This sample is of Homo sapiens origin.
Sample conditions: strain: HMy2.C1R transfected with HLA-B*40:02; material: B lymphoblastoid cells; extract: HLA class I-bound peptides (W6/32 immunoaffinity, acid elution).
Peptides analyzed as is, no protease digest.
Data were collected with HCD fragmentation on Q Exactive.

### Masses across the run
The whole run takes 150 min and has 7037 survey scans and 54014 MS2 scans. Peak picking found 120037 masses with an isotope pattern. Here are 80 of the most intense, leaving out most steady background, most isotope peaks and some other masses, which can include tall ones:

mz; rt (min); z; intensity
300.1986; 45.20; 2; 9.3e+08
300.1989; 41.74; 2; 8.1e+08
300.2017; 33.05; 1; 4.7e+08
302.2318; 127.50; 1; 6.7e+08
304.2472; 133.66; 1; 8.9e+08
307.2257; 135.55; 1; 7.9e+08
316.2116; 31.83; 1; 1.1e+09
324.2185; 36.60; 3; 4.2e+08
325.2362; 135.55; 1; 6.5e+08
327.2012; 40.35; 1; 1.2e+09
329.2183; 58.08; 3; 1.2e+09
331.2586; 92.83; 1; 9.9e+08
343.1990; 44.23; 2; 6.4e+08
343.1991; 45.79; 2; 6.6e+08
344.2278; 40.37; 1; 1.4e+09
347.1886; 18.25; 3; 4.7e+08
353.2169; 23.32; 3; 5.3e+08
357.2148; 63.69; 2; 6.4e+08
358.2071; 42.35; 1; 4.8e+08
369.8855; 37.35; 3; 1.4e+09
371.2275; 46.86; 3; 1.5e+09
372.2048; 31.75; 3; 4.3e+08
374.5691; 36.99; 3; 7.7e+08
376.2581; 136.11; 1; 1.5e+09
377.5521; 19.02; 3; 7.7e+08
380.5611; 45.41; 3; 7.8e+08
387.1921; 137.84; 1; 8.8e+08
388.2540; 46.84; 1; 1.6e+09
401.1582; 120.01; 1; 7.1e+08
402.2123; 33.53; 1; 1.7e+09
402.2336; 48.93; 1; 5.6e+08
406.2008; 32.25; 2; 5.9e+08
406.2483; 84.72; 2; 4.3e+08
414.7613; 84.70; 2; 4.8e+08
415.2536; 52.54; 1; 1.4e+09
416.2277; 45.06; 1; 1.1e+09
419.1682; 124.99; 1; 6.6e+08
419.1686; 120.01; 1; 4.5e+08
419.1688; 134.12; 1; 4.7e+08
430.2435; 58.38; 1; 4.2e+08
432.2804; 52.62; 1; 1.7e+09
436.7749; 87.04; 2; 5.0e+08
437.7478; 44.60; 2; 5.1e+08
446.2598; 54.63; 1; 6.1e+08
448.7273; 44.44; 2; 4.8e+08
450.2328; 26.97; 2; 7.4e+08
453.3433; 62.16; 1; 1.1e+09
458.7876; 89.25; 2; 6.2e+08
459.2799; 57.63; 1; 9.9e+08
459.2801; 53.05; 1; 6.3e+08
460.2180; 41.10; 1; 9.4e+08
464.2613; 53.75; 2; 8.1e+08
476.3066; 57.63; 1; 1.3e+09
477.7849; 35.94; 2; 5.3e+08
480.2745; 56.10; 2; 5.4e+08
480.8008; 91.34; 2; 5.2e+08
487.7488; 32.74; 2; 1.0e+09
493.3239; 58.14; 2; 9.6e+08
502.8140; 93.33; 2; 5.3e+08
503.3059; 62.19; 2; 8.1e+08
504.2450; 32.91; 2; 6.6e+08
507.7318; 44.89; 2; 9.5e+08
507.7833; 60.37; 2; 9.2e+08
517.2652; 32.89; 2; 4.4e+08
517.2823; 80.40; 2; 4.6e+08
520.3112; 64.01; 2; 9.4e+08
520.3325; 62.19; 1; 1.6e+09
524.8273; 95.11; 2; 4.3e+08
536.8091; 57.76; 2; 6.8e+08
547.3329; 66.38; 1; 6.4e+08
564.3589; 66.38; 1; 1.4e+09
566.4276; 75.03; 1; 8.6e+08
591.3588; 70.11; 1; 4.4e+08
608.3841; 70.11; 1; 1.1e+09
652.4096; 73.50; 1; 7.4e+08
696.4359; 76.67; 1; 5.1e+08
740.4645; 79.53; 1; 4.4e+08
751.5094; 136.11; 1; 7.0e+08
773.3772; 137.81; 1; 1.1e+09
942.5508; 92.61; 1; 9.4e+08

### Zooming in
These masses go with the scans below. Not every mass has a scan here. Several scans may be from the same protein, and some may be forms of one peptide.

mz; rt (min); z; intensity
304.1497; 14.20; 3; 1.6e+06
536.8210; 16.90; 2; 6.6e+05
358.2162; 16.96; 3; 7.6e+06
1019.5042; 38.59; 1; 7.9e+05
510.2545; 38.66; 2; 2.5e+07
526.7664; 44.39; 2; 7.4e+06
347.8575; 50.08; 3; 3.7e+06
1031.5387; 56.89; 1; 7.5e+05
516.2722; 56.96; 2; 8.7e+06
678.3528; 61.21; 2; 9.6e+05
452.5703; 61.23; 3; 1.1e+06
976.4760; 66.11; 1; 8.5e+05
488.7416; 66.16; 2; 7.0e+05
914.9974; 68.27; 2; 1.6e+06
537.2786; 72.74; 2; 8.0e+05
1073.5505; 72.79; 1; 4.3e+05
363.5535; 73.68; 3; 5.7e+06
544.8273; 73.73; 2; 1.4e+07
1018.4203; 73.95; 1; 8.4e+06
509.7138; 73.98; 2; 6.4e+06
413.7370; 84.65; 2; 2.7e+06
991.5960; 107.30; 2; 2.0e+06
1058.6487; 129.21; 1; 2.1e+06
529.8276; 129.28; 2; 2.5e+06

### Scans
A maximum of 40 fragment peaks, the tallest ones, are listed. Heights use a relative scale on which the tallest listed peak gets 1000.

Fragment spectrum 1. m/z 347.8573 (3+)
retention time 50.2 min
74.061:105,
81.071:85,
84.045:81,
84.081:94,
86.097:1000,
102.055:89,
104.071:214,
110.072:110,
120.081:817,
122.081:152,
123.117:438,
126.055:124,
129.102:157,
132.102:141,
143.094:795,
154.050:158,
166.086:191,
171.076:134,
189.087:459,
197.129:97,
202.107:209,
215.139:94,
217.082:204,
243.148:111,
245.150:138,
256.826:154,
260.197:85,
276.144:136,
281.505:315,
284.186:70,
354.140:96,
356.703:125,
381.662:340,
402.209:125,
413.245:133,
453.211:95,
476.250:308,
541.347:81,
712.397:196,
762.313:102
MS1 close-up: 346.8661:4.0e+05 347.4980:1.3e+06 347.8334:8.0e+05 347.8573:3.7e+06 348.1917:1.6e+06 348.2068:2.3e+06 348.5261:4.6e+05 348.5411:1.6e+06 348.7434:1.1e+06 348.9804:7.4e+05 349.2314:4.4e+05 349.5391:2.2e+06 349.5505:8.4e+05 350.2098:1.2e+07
Matched peaks: 132.102 is y1 +L | 260.197 is y2 +K | 712.397 is y6 | 356.703 is y6++ | 413.245 is y7++ +L | 217.082 is b2 +SE | 189.087 is a2 | 354.140 is SEH internal | 453.211 is SEHV internal | 84.045 is Imm-E-H2O | 84.081 is Imm-K-NH3 | 86.097 is Imm-L/I | 102.055 is Imm-E | 110.072 is Imm-H
Likeliest peptide: SELSEHVKL, 0.99
Protein: Rho GTPase-activating protein 1 (ARHGAP1, Q07960)

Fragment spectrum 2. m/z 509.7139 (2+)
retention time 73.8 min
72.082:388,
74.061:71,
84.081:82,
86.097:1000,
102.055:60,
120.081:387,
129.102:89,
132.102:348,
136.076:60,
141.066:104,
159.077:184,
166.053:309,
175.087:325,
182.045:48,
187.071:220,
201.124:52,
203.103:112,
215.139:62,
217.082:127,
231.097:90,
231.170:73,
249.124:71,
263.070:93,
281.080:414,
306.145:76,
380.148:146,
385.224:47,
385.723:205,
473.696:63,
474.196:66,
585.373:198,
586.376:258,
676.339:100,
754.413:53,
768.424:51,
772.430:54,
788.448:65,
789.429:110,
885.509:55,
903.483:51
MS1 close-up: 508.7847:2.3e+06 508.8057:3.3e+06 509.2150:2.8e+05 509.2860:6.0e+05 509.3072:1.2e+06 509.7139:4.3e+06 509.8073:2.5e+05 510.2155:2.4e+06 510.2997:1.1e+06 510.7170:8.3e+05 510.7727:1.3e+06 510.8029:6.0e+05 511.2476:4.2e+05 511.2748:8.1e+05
Matched peaks: 166.053 is y1 +M[Oxidation] | 281.080 is y2 +D | 380.148 is y3 +V | 187.071 is b2 +GE | 217.082 is y2-CH4SO | 263.070 is y2-H2O | 474.196 is b5-H2O | 159.077 is a2 | 306.145 is a3 | 72.082 is Imm-V | 74.061 is Imm-T | 102.055 is Imm-E | 120.081 is Imm-F
Likeliest peptide: GEFTGFVDM[Oxidation], 0.99
Protein: 116 kDa U5 small nuclear ribonucleoprotein component (EFTUD2, Q15029)

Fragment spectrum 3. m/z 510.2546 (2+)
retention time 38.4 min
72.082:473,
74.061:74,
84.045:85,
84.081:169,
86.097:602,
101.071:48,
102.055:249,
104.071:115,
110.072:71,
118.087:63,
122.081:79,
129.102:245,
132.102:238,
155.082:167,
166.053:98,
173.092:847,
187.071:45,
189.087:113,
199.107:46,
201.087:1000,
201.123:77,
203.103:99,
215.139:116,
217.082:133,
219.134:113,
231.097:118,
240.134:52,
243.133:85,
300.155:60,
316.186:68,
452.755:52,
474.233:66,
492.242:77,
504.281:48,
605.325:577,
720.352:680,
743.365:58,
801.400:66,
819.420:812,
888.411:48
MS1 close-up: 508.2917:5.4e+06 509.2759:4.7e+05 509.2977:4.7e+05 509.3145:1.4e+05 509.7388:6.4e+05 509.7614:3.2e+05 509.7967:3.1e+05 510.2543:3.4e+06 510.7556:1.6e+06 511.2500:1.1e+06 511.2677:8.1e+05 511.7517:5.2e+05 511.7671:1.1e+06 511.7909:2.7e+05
Matched peaks: 132.102 is y1 +L | 219.134 is y2 +S | 504.281 is y4 +RE | 605.325 is y5 +T | 720.352 is y6 +D | 819.420 is y7 +V | 201.087 is b2 +AE | 300.155 is b3 +V | 888.411 is b8 | 201.123 is y2-H2O | 173.092 is a2 | 189.087 is DT-CO internal | 217.082 is DT internal | 474.233 is TRES internal | 72.082 is Imm-V | 74.061 is Imm-T | 84.045 is Imm-E-H2O | 86.097 is Imm-L/I | 102.055 is Imm-E
Likeliest peptide: AEVDTRESL, 0.99
Protein: RNA helicase aquarius (AQR, O60306)

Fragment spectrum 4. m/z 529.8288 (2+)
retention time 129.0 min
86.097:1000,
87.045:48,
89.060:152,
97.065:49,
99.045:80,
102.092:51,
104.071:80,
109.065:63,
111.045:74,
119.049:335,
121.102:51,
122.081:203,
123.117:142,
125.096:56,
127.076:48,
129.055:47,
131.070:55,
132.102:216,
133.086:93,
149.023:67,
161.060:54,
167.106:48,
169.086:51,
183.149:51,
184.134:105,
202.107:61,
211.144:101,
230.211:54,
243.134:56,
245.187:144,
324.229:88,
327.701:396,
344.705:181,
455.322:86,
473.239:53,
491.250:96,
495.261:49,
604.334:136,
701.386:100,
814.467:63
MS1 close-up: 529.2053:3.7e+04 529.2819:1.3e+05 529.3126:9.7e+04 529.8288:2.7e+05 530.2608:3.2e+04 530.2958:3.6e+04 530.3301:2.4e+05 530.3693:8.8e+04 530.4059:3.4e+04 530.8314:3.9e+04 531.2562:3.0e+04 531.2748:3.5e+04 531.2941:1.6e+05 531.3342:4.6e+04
Matched peaks: 132.102 is y1 +L | 245.187 is y2 +L | 455.322 is y4 +PL | 243.134 is b2 +IE | 491.250 is b4 +TF | 604.334 is b5 +I | 701.386 is b6 +P | 814.467 is b7 +L | 473.239 is b4-H2O | 324.229 is IPL internal | 86.097 is Imm-L/I
Likeliest peptide: IETFIPLLL, 0.99
Protein: RNA helicase aquarius (AQR, O60306)

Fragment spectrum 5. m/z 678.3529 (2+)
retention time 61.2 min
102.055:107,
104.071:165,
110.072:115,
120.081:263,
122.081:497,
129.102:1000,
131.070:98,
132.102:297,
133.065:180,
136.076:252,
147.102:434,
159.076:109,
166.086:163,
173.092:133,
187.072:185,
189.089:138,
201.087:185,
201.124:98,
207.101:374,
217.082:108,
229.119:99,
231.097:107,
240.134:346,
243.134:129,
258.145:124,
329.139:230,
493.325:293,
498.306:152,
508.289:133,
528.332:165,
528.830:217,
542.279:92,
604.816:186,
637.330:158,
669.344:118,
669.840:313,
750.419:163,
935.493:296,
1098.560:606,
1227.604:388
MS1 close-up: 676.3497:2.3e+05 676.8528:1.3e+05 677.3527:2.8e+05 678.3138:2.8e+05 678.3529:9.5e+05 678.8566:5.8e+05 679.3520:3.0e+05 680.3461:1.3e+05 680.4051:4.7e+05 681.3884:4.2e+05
Matched peaks: 166.086 is y1 +F | 508.289 is y4 +SVR | 637.330 is y5 +E | 750.419 is y6 +I | 935.493 is y8 +GQ | 1098.560 is y9 +Y | 1227.604 is y10 +E | 258.145 is b2 +KE | 240.134 is b2-H2O | 669.344 is prec-H2O++ | 669.840 is prec-NH3++ | 102.055 is Imm-E | 120.081 is Imm-F | 136.076 is Imm-Y
Likeliest peptide: KEYGQIESVRF, 0.99
Protein: RNA-binding protein 34 (RBM34, P42696)

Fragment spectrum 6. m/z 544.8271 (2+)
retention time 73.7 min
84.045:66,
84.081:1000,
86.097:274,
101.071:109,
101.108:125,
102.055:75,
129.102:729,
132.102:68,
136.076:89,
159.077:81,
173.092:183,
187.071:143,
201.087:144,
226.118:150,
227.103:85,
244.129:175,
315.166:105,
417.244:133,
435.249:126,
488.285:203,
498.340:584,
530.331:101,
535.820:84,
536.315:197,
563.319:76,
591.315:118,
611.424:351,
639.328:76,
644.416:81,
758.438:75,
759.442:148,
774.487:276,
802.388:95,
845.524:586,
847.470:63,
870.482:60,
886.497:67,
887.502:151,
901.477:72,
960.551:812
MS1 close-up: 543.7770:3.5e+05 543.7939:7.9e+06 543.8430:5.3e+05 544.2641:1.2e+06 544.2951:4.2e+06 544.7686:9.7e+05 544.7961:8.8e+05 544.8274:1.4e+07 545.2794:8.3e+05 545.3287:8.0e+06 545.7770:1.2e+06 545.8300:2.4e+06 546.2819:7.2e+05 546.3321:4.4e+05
Matched peaks: 132.102 is y1 +L | 498.340 is y4 +PLR | 611.424 is y5 +L | 774.487 is y6 +Y | 845.524 is y7 +A | 960.551 is y8 +D | 244.129 is b2 +KD | 315.166 is b3 +A | 591.315 is b5 +YL | 226.118 is b2-H2O | 227.103 is b2-NH3 | 101.108 is a1 | 563.319 is a5 | 535.820 is prec-H2O++ | 536.315 is prec-NH3++ | 159.077 is DA-CO internal | 187.071 is DA internal | 84.081 is Imm-K-NH3 | 86.097 is Imm-L/I | 136.076 is Imm-Y
Likeliest peptide: KDAYLPLRL, 0.99
Protein: DNA polymerase delta catalytic subunit (POLD1, P28340)
Probable co-eluting peptide: AEQDLIREL [z=2] - 201.087 is b2 | 417.244 is y3 | 530.331 is y4 | 758.438 is y6 | 886.497 is y7

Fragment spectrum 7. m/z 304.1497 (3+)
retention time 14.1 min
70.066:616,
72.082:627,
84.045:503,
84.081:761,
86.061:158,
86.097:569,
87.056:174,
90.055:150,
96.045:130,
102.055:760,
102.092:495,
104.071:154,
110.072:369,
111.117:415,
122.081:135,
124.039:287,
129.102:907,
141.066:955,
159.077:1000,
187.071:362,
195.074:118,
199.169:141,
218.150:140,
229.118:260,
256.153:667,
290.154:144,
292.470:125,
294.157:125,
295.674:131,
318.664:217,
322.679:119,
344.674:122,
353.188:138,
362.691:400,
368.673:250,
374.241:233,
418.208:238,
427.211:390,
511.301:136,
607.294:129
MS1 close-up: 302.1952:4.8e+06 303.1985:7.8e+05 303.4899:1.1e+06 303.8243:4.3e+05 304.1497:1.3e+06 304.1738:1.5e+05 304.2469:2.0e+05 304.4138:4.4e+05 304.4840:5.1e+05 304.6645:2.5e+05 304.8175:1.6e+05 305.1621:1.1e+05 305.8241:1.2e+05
Matched peaks: 362.691 is y6++ | 427.211 is y7++ +E | 187.071 is b2 +GE | 229.118 is y2-H2O | 418.208 is y7-H2O++ | 159.077 is a2 | 70.066 is Imm-P | 72.082 is Imm-V | 84.045 is Imm-E-H2O | 102.055 is Imm-E | 110.072 is Imm-H
Likeliest peptide: GERPSHEV, 0.85
Protein: RNA helicase aquarius (AQR, O60306)

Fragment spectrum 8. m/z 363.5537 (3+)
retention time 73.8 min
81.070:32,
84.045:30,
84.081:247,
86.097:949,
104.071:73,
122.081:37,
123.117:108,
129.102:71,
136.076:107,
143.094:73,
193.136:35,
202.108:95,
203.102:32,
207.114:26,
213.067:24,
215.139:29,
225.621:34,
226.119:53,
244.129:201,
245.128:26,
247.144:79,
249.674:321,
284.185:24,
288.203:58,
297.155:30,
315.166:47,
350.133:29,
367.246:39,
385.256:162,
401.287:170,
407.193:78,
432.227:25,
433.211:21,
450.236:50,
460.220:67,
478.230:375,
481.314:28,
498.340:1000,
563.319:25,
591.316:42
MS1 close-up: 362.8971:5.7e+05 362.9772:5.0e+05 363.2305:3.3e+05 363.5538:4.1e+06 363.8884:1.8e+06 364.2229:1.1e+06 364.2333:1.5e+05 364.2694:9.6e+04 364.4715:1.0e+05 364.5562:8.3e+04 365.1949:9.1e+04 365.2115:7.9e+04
Same neutral mass as scan 6, at another charge and at about the same time. Recurring here: that scan's b2, b3, b5 and y4.
Matched peaks: 288.203 is y2 +RL | 401.287 is y3 +L | 498.340 is y4 +P | 249.674 is y4++ | 244.129 is b2 +KD | 315.166 is b3 +A | 478.230 is b4 +Y | 591.316 is b5 +L | 481.314 is y4-NH3 | 226.119 is b2-H2O | 297.155 is b3-H2O | 460.220 is b4-H2O | 450.236 is a4 | 563.319 is a5 | 350.133 is DAY internal | 367.246 is PLR internal | 84.081 is Imm-K-NH3 | 86.097 is Imm-L/I | 136.076 is Imm-Y
Likeliest peptide: KDAYLPLRL, 0.99
Protein: DNA polymerase delta catalytic subunit (POLD1, P28340)

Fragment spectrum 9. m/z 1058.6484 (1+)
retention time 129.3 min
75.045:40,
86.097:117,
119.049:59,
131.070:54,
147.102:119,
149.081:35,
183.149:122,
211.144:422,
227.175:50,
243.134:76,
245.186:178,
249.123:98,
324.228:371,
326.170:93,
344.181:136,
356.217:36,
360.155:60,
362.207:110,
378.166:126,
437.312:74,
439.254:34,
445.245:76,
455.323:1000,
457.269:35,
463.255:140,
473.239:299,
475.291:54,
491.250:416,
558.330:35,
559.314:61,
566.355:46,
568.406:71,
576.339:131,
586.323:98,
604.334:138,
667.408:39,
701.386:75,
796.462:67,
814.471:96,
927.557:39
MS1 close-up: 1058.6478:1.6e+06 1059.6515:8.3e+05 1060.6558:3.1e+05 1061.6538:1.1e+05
Same neutral mass as scan 4, in a different charge state and at about the same time. Recurring here: that scan's b2, b4, b5, b6, b7, y2 and y4.
Matched peaks: 245.186 is y2 +LL | 455.323 is y4 +PL | 568.406 is y5 +I | 243.134 is b2 +IE | 344.181 is b3 +T | 491.250 is b4 +F | 604.334 is b5 +I | 701.386 is b6 +P | 814.471 is b7 +L | 927.557 is b8 +L | 227.175 is y2-H2O | 437.312 is y4-H2O | 473.239 is b4-H2O | 586.323 is b5-H2O | 796.462 is b7-H2O | 463.255 is a4 | 576.339 is a5 | 183.149 is IP-CO internal | 211.144 is IP internal | 249.123 is TF internal | 324.228 is IPL internal | 360.155 is ETF-H2O internal | 362.207 is TFI internal | 378.166 is ETF internal | 86.097 is Imm-L/I
Likeliest peptide: IETFIPLLL, 0.99
Protein: RNA helicase aquarius (AQR, O60306)

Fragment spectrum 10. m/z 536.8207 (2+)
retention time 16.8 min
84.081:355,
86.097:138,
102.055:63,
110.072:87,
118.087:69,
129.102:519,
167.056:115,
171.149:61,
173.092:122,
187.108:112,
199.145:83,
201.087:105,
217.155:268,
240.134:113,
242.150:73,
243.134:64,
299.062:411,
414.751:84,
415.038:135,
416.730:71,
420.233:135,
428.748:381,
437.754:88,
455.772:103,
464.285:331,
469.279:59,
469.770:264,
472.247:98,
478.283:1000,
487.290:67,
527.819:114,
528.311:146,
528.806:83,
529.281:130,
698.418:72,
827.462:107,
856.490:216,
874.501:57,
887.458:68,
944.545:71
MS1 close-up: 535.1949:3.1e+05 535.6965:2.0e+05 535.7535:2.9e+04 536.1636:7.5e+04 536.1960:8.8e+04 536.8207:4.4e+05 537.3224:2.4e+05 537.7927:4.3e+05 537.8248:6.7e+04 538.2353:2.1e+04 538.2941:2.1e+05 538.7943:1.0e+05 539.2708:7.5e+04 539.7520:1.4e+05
Matched peaks: 118.087 is y1 +V | 217.155 is y2 +V | 944.545 is y8 | 856.490 is b7 | 428.748 is b7++ | 478.283 is b8++ +V | 199.145 is y2-H2O | 240.134 is b2-H2O | 420.233 is b7-NH3++ | 469.279 is b8-H2O++ | 469.770 is b8-NH3++ | 527.819 is prec-H2O++ | 528.311 is prec-NH3++ | 84.081 is Imm-K-NH3 | 102.055 is Imm-E
Likeliest peptide: KEKNKEVVV, 0.85
Protein: PAS domain-containing serine/threonine-protein kinase (PASK, Q96RG2)

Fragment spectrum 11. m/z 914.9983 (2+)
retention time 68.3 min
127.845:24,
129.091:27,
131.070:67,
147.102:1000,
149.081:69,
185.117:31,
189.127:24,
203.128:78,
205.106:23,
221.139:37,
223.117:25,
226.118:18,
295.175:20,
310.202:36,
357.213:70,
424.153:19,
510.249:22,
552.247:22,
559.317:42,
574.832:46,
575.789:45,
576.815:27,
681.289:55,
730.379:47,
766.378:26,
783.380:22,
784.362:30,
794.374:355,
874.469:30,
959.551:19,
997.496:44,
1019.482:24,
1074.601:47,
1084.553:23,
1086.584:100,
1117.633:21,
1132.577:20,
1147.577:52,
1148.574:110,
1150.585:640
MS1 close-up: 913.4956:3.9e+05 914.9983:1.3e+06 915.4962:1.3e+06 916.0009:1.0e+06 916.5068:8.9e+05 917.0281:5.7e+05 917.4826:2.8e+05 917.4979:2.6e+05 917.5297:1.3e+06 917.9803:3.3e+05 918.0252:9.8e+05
Matched peaks: -
Likeliest peptide: unidentified

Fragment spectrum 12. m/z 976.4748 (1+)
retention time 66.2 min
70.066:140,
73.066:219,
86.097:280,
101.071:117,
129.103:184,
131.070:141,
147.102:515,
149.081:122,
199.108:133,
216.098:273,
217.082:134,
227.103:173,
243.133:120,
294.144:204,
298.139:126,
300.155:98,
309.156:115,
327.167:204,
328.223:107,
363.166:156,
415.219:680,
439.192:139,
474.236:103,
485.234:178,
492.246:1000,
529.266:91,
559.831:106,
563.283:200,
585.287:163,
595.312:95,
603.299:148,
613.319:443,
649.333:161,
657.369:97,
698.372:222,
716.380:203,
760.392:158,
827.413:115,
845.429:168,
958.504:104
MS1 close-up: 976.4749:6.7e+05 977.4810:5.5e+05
Matched peaks: 294.144 is y2 +QF | 492.246 is y4 +PT | 563.283 is y5 +A | 300.155 is b3 +GEL | 485.234 is b5 +NA | 474.236 is y4-H2O | 309.156 is PTQ-H2O internal | 327.167 is PTQ internal | 70.066 is Imm-P | 86.097 is Imm-L/I | 101.071 is Imm-Q
Likeliest peptide: GELNAPTQF, 0.99
Protein: Nucleoporin p54 (NUP54, Q7Z3B4)

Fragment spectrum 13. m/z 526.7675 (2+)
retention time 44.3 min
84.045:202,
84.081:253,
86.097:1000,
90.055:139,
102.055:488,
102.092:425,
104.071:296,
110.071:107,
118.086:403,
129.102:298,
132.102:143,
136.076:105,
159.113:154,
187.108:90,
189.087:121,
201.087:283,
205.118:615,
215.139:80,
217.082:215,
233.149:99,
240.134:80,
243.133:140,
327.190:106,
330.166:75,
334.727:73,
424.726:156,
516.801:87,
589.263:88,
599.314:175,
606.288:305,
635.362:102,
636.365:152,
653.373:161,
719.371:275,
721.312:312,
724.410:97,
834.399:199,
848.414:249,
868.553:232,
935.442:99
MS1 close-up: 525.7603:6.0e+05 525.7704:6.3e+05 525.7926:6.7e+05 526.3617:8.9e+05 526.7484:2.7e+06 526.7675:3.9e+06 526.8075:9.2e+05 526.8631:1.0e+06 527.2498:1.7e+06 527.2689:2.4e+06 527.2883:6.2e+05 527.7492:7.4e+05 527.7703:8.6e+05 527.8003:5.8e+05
Matched peaks: 118.086 is y1 +V | 205.118 is y2 +S | 606.288 is b5 | 719.371 is b6 +I | 848.414 is b7 +E | 935.442 is b8 +S | 187.108 is y2-H2O | 240.134 is b2-H2O | 589.263 is b5-NH3 | 330.166 is IES internal | 84.045 is Imm-E-H2O | 84.081 is Imm-K-NH3 | 86.097 is Imm-L/I | 102.055 is Imm-E | 136.076 is Imm-Y
Likeliest peptide: KEYGQIESV, 0.99
Protein: RNA-binding protein 34 (RBM34, P42696)

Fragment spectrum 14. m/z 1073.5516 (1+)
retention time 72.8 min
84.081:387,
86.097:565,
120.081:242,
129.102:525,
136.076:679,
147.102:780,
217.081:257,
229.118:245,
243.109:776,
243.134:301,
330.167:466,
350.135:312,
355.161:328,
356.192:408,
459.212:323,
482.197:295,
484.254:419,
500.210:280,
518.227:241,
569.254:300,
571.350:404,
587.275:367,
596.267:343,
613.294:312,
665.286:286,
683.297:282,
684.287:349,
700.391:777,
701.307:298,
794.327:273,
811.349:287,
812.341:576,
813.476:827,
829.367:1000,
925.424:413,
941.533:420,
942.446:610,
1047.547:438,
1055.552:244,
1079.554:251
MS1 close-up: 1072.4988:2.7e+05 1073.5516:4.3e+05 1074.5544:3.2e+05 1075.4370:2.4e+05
Matched peaks: 217.081 is b2 +SE | 330.167 is b3 +I | 459.212 is b4 +E | 587.275 is b6 +GA | 701.307 is b7 +N | 829.367 is b8 +Q | 942.446 is b9 +L | 569.254 is b6-H2O | 683.297 is b7-H2O | 684.287 is b7-NH3 | 811.349 is b8-H2O | 812.341 is b8-NH3 | 925.424 is b9-NH3 | 1055.552 is prec-H2O | 243.109 is GAN internal | 356.192 is NQL internal | 86.097 is Imm-L/I
Likeliest peptide: SEIEGANQLL, 0.99
Protein: Magnesium-dependent phosphatase 1 (MDP1, Q86V88)

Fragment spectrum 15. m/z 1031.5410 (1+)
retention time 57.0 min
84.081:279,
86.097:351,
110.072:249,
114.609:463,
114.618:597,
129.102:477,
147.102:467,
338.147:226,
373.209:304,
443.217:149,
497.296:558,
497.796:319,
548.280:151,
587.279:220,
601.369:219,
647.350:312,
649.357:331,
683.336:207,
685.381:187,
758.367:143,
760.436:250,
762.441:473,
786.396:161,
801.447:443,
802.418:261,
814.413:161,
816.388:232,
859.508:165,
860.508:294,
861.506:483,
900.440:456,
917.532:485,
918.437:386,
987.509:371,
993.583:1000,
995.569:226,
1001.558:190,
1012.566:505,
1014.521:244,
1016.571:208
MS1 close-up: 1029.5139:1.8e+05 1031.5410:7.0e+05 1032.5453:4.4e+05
Matched peaks: 601.369 is y5 | 801.447 is y7 +AE | 587.279 is b5 | 900.440 is b8 +LAE | 683.336 is b6-NH3 | 1014.521 is prec-NH3 | 86.097 is Imm-L/I
Likeliest peptide: TEAERLAEL, 0.98
Protein: Lys-63-specific deubiquitinase BRCC36 (BRCC3, P46736)

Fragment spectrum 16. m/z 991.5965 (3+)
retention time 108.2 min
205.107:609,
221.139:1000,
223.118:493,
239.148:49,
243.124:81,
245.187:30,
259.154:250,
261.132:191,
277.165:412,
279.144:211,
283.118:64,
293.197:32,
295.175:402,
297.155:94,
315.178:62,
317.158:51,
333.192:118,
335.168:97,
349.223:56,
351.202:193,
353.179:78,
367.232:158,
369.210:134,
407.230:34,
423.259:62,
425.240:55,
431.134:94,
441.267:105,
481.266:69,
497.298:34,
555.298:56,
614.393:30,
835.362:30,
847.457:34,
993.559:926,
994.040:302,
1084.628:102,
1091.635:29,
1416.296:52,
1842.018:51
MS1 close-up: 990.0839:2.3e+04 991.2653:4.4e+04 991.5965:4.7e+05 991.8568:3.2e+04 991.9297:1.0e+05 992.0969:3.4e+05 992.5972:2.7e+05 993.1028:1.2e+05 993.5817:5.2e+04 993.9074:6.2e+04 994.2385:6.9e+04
Matched peaks: -
Likeliest peptide: no reliable match

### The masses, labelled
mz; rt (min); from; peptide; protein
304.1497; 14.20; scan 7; GERPSHEV; AQR
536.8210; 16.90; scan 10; KEKNKEVVV; PASK
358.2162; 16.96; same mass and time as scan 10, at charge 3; KEKNKEVVV; PASK
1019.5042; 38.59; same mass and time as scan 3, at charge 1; AEVDTRESL; AQR
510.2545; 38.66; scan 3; AEVDTRESL; AQR
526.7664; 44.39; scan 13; KEYGQIESV; RBM34
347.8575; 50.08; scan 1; SELSEHVKL; ARHGAP1
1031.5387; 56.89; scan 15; TEAERLAEL; BRCC3
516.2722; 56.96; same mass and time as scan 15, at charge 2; TEAERLAEL; BRCC3
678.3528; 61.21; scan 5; KEYGQIESVRF; RBM34
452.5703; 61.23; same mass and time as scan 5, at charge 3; KEYGQIESVRF; RBM34
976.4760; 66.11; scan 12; GELNAPTQF; NUP54
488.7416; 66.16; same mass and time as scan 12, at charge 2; GELNAPTQF; NUP54
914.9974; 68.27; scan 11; unassigned; -
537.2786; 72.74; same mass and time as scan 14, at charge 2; SEIEGANQLL; MDP1
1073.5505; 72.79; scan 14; SEIEGANQLL; MDP1
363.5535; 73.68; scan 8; KDAYLPLRL; POLD1
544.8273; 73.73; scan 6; KDAYLPLRL; POLD1
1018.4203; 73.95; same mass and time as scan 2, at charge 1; GEFTGFVDM[Oxidation]; EFTUD2
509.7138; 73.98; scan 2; GEFTGFVDM[Oxidation]; EFTUD2
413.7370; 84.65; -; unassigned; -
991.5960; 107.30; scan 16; unassigned; -
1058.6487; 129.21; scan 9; IETFIPLLL; AQR
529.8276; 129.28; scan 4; IETFIPLLL; AQR

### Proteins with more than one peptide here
- Scans 3, 4, 7 and 9: 3 peptides of RNA helicase aquarius (AQR, O60306). These scans cover residues 357-365, 1070-1078 and 1345-1352 of its 1485 residues.
- Scans 5 and 13: 2 peptides of RNA-binding protein 34 (RBM34, P42696). These scans cover residues 206-216 of its 430 residues.